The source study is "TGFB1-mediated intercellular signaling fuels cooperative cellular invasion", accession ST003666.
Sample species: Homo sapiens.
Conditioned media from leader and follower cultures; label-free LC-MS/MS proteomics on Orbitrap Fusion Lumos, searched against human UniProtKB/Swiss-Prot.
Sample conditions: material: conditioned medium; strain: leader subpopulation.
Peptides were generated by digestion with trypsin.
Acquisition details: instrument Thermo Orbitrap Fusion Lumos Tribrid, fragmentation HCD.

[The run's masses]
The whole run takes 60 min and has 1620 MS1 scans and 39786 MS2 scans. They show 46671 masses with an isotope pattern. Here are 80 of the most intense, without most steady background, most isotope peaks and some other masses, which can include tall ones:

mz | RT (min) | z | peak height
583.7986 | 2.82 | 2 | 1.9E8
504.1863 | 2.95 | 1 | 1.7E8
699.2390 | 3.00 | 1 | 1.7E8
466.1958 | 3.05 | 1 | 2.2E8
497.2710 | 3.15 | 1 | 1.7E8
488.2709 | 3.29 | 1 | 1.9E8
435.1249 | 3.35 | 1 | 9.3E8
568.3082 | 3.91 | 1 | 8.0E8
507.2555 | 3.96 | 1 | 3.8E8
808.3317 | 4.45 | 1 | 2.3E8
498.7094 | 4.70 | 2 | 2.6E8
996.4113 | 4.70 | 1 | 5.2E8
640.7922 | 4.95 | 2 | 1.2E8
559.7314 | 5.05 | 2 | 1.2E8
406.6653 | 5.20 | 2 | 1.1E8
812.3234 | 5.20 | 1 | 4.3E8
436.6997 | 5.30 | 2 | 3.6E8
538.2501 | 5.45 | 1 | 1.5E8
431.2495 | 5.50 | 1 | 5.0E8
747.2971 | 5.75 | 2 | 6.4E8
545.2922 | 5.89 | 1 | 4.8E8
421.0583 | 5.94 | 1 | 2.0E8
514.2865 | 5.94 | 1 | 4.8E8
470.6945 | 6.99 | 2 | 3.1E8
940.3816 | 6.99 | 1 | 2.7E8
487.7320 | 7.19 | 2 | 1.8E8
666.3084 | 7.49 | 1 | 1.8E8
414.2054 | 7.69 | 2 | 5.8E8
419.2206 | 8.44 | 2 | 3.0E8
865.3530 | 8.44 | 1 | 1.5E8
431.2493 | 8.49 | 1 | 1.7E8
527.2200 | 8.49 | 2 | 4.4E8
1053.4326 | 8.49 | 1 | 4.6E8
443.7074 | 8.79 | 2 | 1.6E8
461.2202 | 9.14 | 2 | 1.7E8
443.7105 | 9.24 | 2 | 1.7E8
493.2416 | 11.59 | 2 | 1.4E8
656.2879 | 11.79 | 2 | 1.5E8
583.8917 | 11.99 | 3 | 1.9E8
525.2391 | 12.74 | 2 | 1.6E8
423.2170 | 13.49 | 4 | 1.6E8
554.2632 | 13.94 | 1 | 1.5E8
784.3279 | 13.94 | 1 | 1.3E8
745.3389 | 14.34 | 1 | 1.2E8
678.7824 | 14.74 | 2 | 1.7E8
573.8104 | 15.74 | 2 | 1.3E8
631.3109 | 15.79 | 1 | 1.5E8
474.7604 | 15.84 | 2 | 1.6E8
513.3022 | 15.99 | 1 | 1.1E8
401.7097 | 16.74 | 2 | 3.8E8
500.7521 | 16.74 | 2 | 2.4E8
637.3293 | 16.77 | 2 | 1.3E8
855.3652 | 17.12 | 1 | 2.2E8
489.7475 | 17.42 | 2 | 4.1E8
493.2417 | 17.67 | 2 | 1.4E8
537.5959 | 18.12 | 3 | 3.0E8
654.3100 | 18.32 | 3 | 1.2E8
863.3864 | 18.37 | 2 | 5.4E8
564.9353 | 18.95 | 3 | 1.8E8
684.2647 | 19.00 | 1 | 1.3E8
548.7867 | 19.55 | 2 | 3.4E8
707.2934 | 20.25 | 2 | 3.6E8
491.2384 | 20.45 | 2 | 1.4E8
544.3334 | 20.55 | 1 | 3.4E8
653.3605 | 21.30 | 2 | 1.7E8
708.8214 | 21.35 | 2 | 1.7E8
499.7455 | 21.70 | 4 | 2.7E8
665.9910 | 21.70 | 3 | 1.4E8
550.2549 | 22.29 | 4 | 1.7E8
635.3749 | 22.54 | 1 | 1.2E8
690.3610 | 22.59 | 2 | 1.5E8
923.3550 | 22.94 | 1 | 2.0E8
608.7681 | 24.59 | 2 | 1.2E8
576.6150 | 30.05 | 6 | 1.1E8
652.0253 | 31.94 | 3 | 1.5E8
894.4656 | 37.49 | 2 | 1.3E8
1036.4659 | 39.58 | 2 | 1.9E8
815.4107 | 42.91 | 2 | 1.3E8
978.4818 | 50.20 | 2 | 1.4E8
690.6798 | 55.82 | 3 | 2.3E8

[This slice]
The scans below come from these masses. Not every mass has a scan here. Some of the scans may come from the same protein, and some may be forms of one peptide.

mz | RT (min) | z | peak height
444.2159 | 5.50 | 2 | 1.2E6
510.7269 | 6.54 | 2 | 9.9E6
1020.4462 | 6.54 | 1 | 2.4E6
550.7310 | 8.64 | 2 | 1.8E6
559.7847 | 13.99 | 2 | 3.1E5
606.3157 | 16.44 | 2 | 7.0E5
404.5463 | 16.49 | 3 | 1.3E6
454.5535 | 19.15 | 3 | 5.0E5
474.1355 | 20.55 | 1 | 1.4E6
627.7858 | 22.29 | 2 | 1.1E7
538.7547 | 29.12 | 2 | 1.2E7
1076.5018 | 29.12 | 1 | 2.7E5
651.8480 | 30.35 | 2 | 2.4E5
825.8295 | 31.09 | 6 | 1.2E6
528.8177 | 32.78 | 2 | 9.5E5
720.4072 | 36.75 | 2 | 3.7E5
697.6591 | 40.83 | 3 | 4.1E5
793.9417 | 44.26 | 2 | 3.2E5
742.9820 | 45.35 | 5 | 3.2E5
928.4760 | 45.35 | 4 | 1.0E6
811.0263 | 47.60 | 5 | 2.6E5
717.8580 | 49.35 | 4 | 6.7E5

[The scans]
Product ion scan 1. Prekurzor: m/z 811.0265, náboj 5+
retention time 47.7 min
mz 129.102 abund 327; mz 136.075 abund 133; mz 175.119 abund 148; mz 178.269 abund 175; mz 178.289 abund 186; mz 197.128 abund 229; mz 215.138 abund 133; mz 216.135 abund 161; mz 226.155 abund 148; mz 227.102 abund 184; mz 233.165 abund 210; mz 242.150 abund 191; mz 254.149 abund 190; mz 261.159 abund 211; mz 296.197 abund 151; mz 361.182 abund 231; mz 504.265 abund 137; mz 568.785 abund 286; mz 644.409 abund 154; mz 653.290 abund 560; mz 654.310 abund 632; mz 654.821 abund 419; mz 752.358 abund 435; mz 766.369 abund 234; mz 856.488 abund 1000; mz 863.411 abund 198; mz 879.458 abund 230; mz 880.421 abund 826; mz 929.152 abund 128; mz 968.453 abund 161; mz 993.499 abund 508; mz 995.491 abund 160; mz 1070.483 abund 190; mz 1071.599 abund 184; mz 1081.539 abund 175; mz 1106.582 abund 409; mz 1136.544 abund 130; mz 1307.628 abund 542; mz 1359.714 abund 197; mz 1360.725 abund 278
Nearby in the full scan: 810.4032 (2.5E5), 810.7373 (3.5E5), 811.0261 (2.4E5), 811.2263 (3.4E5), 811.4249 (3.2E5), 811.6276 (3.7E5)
Leading candidate: KLHEEEIQELQAQIQEQHVQIDVDVSKPDLTAALR - 60%
Labelled peaks: 175.119: y1; 504.265: b8(2+); 568.785: b9(2+); 644.409: y6; 766.369: b6; 856.488: y8; 879.458: b7; 1071.599: y10; 1136.544: b9; 1359.714: b11-18; 1360.725: b11-18 iso1

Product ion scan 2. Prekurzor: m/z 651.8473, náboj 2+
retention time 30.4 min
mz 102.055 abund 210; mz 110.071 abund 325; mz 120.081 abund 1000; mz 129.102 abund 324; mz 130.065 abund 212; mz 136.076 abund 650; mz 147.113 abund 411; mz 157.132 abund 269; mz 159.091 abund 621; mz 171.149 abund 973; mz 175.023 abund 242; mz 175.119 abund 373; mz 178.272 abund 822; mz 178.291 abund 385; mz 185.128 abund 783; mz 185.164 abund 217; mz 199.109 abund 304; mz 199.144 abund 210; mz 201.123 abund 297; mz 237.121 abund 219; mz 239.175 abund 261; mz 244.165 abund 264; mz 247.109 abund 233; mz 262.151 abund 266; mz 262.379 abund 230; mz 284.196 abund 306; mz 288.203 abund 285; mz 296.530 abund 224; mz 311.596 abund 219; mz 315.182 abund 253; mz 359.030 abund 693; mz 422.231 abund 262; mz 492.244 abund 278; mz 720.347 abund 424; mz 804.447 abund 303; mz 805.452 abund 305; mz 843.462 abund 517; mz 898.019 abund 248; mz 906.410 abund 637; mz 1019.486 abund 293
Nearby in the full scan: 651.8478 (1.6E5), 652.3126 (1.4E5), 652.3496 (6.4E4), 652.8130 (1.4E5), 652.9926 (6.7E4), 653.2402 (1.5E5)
Leading candidate: IAVIADLDTESR - 99%
Labelled peaks: 102.055: Imm-E; 157.132: a2; 175.119: y1; 185.128: b2; 262.151: y2; 284.196: b3; 492.244: y4; 720.347: y6; 906.410: y8; 1019.486: y9

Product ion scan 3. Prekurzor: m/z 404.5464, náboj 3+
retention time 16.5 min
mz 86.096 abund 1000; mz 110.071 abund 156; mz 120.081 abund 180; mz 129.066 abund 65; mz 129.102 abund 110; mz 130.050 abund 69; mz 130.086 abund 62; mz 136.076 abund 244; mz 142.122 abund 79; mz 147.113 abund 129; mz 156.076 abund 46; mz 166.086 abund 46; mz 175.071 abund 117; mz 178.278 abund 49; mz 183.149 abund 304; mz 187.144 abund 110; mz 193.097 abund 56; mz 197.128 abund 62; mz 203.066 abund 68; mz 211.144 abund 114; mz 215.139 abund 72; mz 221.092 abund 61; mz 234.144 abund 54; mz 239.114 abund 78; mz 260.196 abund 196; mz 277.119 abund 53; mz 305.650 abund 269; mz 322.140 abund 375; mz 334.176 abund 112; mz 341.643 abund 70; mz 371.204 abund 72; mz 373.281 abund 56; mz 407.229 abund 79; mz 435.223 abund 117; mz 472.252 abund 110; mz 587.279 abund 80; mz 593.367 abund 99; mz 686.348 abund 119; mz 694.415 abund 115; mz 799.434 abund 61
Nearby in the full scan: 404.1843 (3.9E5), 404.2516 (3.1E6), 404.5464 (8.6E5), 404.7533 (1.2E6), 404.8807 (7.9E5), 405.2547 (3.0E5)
Leading candidate: DSLPLVDTHSK - 99%
Labelled peaks: 86.096: Imm-L/I; 110.071: Imm-H; 129.102: y1-18; 130.086: y1-17; 147.113: y1; 175.071: a2; 203.066: b2; 234.144: y2; 371.204: y3; 472.252: y4; 587.279: y5; 686.348: y6; 799.434: y7

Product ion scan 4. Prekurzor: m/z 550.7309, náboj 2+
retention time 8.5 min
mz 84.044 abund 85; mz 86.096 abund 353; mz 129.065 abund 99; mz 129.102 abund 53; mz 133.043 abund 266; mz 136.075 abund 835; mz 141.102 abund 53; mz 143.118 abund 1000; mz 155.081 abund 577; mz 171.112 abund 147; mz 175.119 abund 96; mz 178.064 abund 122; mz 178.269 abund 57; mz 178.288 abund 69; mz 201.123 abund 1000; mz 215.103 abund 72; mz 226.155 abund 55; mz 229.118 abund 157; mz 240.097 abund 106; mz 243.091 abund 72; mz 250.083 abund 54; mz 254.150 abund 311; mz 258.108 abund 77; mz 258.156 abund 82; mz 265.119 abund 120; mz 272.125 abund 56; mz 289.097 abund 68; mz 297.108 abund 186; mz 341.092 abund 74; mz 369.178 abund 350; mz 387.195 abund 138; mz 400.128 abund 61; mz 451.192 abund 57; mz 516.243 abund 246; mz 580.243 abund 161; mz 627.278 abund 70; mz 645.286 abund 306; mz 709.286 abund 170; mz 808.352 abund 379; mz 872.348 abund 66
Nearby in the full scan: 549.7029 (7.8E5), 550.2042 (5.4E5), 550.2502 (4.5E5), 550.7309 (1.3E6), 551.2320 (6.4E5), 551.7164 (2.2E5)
Leading candidate: DLYEEEM[+15.9949]R - 85%
Labelled peaks: 84.044: Imm-E-18; 86.096: Imm-L/I; 136.075: Imm-Y; 175.119: y1; 201.123: a2; 229.118: b2; 258.156: y2-64; 451.192: y3; 516.243: y4-64; 580.243: y4; 645.286: y5-64; 709.286: y5; 808.352: y6-64; 872.348: y6

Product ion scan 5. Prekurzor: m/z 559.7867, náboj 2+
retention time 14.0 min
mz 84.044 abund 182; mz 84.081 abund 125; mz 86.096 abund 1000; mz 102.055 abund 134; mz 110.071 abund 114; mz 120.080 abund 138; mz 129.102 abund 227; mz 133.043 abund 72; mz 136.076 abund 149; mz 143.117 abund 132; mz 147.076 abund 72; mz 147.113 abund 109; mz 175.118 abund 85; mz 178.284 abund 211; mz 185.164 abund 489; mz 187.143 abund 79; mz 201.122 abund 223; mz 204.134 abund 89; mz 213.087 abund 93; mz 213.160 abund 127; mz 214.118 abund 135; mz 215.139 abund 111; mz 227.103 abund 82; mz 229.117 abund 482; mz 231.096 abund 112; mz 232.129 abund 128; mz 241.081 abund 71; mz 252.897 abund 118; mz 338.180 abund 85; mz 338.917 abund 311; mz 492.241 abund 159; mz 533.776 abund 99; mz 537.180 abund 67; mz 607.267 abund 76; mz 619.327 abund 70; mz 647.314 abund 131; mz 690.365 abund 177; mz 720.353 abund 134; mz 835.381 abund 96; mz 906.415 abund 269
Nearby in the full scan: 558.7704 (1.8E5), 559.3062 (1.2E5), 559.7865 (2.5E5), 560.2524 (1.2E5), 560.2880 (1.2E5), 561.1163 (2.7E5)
Compared with scan 2, this peptide measures about 184.12 Da lighter. The peaks in common include that scan's y1, y4, y6 and y8. Moved by the same mass: scan 2's y9 to 835.381 (y7 here).
Leading candidate: VIADLDTESR - 99%
Labelled peaks: 84.044: Imm-E-18; 86.096: Imm-L/I; 102.055: Imm-E; 175.118: y1; 185.164: a2; 213.160: b2; 492.241: y4; 607.267: y5; 720.353: y6; 835.381: y7; 906.415: y8

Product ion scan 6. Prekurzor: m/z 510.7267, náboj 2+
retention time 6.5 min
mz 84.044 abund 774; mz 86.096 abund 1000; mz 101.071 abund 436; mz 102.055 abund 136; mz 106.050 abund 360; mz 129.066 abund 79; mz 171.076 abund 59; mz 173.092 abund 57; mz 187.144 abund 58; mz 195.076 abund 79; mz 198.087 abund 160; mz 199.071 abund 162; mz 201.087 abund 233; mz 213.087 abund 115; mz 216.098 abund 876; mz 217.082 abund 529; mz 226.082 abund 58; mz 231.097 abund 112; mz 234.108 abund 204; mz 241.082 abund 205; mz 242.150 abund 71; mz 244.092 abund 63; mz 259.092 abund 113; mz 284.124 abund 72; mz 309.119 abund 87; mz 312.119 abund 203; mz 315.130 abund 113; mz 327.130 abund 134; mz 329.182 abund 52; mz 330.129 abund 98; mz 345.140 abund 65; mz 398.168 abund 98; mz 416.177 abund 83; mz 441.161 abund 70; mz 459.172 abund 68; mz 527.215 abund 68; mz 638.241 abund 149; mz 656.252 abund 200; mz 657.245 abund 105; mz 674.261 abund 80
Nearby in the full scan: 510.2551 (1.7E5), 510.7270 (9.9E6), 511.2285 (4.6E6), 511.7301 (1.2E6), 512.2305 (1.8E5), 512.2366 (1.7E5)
Leading candidate: EEAENTLQS - 99%
Labelled peaks: 84.044: Imm-E-18; 86.096: Imm-L/I; 101.071: Imm-Q; 102.055: a1; 106.050: y1; 173.092: int EA-28; 201.087: int EA; 216.098: y2-18; 217.082: y2-17; 226.082: int EN-18; 231.097: a2; 234.108: y2; 241.082: b2-18; 242.150: int LQ; 244.092: int EN; 259.092: b2; 312.119: b3-18; 315.130: int AEN; 327.130: int ENT-18; 329.182: y3-18; 330.129: b3; 345.140: int ENT; 416.177: int AENT; 441.161: b4-18; 459.172: b4; 656.252: b6-18; 674.261: b6

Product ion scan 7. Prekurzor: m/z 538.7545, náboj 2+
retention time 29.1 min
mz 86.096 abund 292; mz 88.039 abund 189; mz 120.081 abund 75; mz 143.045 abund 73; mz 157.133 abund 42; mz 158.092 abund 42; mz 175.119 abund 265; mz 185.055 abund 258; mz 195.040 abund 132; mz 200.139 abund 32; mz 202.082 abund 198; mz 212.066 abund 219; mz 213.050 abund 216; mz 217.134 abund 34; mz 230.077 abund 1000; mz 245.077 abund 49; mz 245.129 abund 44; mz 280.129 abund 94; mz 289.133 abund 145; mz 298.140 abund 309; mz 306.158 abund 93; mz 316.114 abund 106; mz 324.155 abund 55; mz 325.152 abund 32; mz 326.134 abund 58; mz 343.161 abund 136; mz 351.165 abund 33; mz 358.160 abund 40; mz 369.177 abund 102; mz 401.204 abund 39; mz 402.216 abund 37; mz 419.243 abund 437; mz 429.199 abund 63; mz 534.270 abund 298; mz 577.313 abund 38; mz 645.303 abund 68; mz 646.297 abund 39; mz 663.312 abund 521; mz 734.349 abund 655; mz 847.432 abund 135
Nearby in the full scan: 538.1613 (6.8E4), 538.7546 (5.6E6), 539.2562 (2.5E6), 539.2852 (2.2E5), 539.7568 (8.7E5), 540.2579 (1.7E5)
Leading candidate: DNLAEDIMR - 99%
Labelled peaks: 86.096: Imm-L/I; 88.039: a1; 158.092: y1-17; 175.119: y1; 202.082: a2; 212.066: b2-18; 213.050: b2-17; 230.077: b2; 245.077: int ED; 289.133: y2-17; 306.158: y2; 316.114: int AED; 325.152: b3-18; 326.134: b3-17; 343.161: b3; 358.160: int EDI; 402.216: y3-17; 419.243: y3; 429.199: int LAED; 534.270: y4; 645.303: y5-18; 663.312: y5; 734.349: y6; 847.432: y7

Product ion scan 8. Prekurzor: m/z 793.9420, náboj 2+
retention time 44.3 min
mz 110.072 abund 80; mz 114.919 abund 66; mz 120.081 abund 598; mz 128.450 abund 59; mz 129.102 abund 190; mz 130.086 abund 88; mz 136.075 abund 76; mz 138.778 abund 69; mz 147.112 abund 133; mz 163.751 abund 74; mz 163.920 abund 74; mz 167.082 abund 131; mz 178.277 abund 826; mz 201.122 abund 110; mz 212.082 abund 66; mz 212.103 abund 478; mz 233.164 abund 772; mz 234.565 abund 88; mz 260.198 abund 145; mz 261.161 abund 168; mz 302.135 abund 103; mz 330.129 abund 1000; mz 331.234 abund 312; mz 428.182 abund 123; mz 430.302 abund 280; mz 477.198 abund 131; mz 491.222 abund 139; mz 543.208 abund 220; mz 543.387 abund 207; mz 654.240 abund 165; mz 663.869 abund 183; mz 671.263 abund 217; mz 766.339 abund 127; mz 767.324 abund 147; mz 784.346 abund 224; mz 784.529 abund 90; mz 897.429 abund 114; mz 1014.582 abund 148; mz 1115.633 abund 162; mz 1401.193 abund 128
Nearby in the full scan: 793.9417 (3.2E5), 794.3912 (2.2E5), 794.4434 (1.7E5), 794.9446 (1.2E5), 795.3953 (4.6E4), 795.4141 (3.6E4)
Leading candidate: FIPNTDDQIIVALK - 99%
Labelled peaks: 120.081: Imm-F; 129.102: y1-18; 130.086: y1-17; 147.112: y1; 233.164: a2; 260.198: y2; 261.161: b2; 331.234: y3; 430.302: y4; 543.208: int PNTDD; 543.387: y5; 663.869: y12(2+); 671.263: int PNTDDQ; 784.529: y7; 1014.582: y9; 1115.633: y10

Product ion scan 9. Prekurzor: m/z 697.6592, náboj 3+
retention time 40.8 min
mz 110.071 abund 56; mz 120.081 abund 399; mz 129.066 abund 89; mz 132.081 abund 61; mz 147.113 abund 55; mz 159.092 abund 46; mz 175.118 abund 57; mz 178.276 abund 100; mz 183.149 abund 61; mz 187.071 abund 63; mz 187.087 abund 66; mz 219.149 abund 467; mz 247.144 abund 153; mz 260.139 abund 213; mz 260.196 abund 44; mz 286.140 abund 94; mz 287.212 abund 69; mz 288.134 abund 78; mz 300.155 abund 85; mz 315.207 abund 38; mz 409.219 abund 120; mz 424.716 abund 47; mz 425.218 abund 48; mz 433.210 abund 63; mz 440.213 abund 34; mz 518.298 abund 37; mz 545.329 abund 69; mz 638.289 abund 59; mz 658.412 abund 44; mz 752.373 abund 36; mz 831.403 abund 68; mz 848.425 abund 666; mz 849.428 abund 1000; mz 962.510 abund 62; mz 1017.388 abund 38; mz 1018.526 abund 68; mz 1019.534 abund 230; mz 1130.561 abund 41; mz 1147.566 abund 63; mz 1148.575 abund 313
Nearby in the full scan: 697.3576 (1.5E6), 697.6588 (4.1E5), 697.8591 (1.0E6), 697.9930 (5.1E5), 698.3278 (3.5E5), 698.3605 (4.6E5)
Leading candidate: TWFTDHSDAGADELGEVIK - 80%
Labelled peaks: 110.071: Imm-H; 120.081: Imm-F; 147.113: y1; 159.092: Imm-W; 260.139: a2; 260.196: y2; 288.134: b2; 545.329: y5; 658.412: y6

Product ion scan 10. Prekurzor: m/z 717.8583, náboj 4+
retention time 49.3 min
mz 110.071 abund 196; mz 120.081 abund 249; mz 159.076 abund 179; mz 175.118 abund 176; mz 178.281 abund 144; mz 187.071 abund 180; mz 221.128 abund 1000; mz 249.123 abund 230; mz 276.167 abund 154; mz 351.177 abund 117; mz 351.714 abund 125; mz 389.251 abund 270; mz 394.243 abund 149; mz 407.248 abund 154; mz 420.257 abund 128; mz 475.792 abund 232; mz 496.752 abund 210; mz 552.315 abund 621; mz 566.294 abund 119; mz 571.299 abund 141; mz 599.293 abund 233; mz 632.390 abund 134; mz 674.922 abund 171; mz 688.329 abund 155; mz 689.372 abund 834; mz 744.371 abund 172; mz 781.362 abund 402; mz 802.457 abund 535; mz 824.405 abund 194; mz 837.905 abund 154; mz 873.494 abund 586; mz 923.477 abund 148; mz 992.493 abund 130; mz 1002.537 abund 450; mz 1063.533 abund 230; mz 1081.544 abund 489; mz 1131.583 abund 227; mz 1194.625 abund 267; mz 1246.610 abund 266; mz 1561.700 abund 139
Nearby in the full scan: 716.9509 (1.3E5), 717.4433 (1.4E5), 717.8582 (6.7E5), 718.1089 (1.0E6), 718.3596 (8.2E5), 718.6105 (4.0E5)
Leading candidate: TFVNHPQVSALLGEEDEEALHYLTR - 99%
Labelled peaks: 110.071: Imm-H; 120.081: Imm-F; 159.076: int SA; 175.118: y1; 187.071: int GE; 221.128: a2; 249.123: b2; 276.167: y2; 351.177: int VNH; 389.251: y3; 496.752: b9-18(2+); 552.315: y4; 566.294: y9(2+); 571.299: a5; 599.293: b5; 688.329: y11(2+); 689.372: y5; 781.362: y13(2+); 802.457: y6; 824.405: b7; 837.905: y14(2+); 873.494: y7; 923.477: b8; 992.493: b9-18; 1002.537: y8; 1063.533: b10-18; 1081.544: b10; 1131.583: y9; 1194.625: b11; 1246.610: y10; 1561.700: y13

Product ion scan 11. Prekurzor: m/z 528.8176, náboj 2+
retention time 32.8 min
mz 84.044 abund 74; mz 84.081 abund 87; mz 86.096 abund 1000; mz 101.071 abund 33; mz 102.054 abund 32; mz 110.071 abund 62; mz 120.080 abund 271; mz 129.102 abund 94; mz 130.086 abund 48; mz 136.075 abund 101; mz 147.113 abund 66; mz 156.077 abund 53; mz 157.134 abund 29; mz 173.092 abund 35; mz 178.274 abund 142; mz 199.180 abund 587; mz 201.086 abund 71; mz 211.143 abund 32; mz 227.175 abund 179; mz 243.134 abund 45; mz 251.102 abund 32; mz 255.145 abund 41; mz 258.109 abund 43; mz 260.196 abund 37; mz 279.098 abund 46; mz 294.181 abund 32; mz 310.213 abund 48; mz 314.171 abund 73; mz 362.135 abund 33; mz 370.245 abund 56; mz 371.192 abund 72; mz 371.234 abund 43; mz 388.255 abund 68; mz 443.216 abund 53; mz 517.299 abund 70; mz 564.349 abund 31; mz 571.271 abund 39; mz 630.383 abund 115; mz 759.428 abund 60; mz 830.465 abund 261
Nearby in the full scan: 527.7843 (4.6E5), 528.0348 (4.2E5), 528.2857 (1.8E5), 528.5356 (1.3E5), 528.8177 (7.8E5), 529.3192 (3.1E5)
Leading candidate: LLAELEQLK - 99%
Labelled peaks: 84.044: Imm-E-18; 84.081: Imm-K-17; 86.096: Imm-L/I; 101.071: Imm-Q; 102.054: Imm-E; 129.102: y1-18; 130.086: y1-17; 147.113: y1; 173.092: int AE-28; 199.180: a2; 201.086: int AE; 227.175: b2; 243.134: int EL; 258.109: int EQ; 260.196: y2; 314.171: int LAE; 370.245: y3-18; 371.192: int LEQ; 371.234: y3-17; 388.255: y3; 443.216: int AELE; 517.299: y4; 630.383: y5; 759.428: y6; 830.465: y7

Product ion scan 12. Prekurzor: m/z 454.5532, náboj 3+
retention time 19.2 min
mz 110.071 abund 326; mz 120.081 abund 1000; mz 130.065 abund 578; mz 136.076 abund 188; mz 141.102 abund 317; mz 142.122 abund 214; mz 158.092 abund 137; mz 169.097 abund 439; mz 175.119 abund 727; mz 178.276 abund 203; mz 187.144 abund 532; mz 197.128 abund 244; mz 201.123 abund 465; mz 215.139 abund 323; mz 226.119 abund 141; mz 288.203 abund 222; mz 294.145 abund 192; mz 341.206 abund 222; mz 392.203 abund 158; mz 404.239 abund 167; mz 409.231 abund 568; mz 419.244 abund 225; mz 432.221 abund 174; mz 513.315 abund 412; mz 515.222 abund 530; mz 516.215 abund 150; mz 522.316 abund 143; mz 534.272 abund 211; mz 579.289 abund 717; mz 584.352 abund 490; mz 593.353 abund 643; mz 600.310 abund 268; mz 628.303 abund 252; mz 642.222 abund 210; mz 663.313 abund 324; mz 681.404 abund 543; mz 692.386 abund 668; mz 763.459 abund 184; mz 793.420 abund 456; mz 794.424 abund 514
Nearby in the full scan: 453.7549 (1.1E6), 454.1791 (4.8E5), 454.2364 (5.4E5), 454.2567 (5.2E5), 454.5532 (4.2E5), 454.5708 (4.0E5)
Relative to scan 7, the neutral mass is about 285.14 Da heavier. Recurring here: scan 7's y1, y3, y4 and y5. Shifted by that mass: scan 7's b2 to 515.222 (b4 here), b3 to 628.303 (b5 here).
Leading candidate: ERDNLAEDIMR - 99%
Labelled peaks: 158.092: y1-17; 175.119: y1; 419.244: y3; 515.222: b4; 534.272: y4; 600.310: a5; 628.303: b5; 663.313: y5

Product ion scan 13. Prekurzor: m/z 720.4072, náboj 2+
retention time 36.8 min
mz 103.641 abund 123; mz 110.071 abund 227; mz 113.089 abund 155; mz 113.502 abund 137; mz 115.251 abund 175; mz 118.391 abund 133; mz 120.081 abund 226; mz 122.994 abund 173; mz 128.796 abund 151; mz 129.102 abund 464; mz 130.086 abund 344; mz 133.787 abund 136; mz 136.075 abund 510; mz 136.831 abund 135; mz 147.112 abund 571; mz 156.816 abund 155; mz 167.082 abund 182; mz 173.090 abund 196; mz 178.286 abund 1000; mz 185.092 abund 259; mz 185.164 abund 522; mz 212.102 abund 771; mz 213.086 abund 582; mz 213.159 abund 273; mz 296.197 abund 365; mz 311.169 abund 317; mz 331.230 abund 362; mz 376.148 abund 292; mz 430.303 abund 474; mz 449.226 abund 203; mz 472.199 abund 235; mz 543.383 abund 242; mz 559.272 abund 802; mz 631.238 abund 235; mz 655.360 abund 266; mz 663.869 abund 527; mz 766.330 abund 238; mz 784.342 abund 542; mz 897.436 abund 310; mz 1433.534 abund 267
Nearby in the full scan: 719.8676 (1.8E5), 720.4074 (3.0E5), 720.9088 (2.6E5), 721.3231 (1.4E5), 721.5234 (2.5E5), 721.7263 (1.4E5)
Compared with scan 8, this peptide measures about 147.07 Da lighter. The peaks in common include scan 8's y1, y3, y4, y5 and y12(2+).
Leading candidate: IPNTDDQIIVALK - 99%
Labelled peaks: 129.102: y1-18; 130.086: y1-17; 147.112: y1; 331.230: y3; 430.303: y4; 472.199: int DDQI; 543.383: y5; 655.360: y12-17(2+); 663.869: y12(2+); 766.330: b7-18; 784.342: b7; 897.436: b8

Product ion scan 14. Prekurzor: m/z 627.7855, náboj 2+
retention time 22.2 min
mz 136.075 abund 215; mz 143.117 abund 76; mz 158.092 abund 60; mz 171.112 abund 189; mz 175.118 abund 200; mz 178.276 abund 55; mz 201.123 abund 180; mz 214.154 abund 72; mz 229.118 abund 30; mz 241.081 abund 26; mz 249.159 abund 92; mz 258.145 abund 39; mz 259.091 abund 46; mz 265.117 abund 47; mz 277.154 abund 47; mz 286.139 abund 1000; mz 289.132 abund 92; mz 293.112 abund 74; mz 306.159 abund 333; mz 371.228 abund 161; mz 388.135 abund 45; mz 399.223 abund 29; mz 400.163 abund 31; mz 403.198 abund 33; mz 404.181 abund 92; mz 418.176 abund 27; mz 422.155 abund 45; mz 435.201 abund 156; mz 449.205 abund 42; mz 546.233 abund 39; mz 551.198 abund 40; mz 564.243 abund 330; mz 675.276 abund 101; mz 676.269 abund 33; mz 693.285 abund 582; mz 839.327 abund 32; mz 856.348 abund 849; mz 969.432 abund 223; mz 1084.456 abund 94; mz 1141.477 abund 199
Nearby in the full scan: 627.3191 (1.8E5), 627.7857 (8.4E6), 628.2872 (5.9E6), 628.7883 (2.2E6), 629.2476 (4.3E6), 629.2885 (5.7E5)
Leading candidate: LGDLYEEEMR - 99%
Labelled peaks: 136.075: Imm-Y; 143.117: a2; 158.092: y1-17; 171.112: b2; 175.118: y1; 201.123: int DL-28; 229.118: int DL; 241.081: int EE-18; 249.159: int LY-28; 258.145: a3; 259.091: int EE; 265.117: int YE-28; 277.154: int LY; 286.139: b3; 289.132: y2-17; 293.112: int YE; 306.159: y2; 371.228: a4; 388.135: int EEE; 399.223: b4; 418.176: y3-17; 422.155: int YEE; 435.201: y3; 449.205: int GDLY; 546.233: y4-18; 551.198: int YEEE; 564.243: y4; 675.276: y5-18; 693.285: y5; 839.327: y6-17; 856.348: y6; 969.432: y7; 1084.456: y8; 1141.477: y9

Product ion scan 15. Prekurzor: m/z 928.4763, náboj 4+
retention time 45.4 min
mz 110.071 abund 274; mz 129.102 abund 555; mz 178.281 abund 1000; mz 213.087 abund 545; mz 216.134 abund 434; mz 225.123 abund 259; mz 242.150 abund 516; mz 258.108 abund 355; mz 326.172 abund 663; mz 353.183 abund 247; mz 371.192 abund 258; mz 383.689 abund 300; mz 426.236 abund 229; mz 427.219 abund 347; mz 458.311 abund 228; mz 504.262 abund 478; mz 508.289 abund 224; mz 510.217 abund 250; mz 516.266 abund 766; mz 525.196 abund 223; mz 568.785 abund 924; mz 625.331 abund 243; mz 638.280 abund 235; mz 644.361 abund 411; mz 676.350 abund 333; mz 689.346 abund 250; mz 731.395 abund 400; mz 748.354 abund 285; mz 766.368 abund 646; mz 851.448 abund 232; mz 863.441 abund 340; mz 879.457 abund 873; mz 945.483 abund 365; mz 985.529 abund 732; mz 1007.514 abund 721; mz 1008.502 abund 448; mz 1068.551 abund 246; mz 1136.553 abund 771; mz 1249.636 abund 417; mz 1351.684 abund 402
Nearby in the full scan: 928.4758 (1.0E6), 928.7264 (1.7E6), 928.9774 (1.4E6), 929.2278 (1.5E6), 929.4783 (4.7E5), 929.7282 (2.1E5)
Leading candidate: KLHEEEIQELQAQIQEQHVQIDVDVSKPDLTA - 90%
Labelled peaks: 110.071: Imm-H; 213.087: int PD; 216.134: int SK; 242.150: int IQ; 258.108: int QE; 326.172: int PDL; 353.183: int EIQ-18; 371.192: int EIQ; 383.689: b6(2+); 427.219: int PDLT; 504.262: b8(2+); 508.289: b4; 516.266: y5; 525.196: int HEEE; 568.785: b9(2+); 625.331: b10(2+); 644.361: y6; 689.346: b11(2+); 731.395: y7; 748.354: b6-18; 766.368: b6; 851.448: b21(3+); 879.457: b7; 945.483: y9; 1007.514: b8; 1068.551: y28(3+); 1136.553: b9; 1249.636: b10

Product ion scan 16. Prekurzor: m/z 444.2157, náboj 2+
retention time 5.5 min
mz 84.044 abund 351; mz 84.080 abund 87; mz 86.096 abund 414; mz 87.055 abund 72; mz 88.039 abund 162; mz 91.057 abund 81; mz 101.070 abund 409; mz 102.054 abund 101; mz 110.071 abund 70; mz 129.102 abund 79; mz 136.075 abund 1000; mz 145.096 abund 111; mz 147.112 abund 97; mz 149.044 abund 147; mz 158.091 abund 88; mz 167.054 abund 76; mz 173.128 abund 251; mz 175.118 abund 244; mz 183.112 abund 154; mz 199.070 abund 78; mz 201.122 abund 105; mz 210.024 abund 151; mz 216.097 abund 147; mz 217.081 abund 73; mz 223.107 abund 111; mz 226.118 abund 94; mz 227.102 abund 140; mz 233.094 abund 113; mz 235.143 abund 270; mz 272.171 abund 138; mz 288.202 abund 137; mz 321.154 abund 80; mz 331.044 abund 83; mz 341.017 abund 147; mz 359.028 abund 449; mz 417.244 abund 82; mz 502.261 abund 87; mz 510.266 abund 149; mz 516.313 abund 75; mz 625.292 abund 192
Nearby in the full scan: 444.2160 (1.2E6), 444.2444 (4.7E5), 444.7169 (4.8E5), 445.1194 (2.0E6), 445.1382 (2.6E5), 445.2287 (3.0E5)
Leading candidate: YVDATYR - 60%
Labelled peaks: 88.039: Imm-D; 136.075: Imm-Y; 158.091: y1-17; 175.118: y1; 235.143: a2; 321.154: y2-17; 510.266: y4; 625.292: y5

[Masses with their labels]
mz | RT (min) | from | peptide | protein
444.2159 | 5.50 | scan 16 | YVDATYR (uncertain) | PSMB6, if the peptide is right
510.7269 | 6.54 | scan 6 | EEAENTLQS | VIM
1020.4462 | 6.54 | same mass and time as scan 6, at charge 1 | EEAENTLQS | VIM
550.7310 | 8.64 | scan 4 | DLYEEEM[+15.9949]R | VIM
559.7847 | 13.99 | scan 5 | VIADLDTESR | CANT1
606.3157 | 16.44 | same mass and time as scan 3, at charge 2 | DSLPLVDTHSK | VIM
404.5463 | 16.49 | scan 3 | DSLPLVDTHSK | VIM
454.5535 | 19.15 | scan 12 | ERDNLAEDIMR | VIM
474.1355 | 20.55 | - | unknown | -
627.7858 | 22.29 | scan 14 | LGDLYEEEMR | VIM
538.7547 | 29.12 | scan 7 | DNLAEDIMR | VIM
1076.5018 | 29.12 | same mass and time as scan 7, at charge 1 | DNLAEDIMR | VIM
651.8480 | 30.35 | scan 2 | IAVIADLDTESR | CANT1
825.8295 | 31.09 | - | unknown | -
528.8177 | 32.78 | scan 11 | LLAELEQLK | VIM
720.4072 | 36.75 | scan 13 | IPNTDDQIIVALK | CANT1
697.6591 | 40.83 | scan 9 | TWFTDHSDAGADELGEVIK (uncertain) | SET, if the peptide is right
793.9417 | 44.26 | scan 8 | FIPNTDDQIIVALK | CANT1
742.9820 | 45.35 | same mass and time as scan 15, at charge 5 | KLHEEEIQELQAQIQEQHVQIDVDVSKPDLTA | VIM
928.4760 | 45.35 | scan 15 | KLHEEEIQELQAQIQEQHVQIDVDVSKPDLTA | VIM
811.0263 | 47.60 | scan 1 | KLHEEEIQELQAQIQEQHVQIDVDVSKPDLTAALR (uncertain) | VIM, if the peptide is right
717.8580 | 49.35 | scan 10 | TFVNHPQVSALLGEEDEEALHYLTR | SET

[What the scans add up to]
- Scans 2, 5, 8 and 13: 4 peptides of Soluble calcium-activated nucleotidase 1 (CANT1, Q8WVQ1). These scans cover residues 107-118 and 349-362 of its 401 residues.
- Scans 3, 4, 6, 7, 11, 12, 14 and 15: 8 peptides of Vimentin (VIM, P08670). These scans cover residues 131-139, 146-155, 174-184, 197-205, 236-267 and 429-439 of its 466 residues. Scan 1 may belong here too.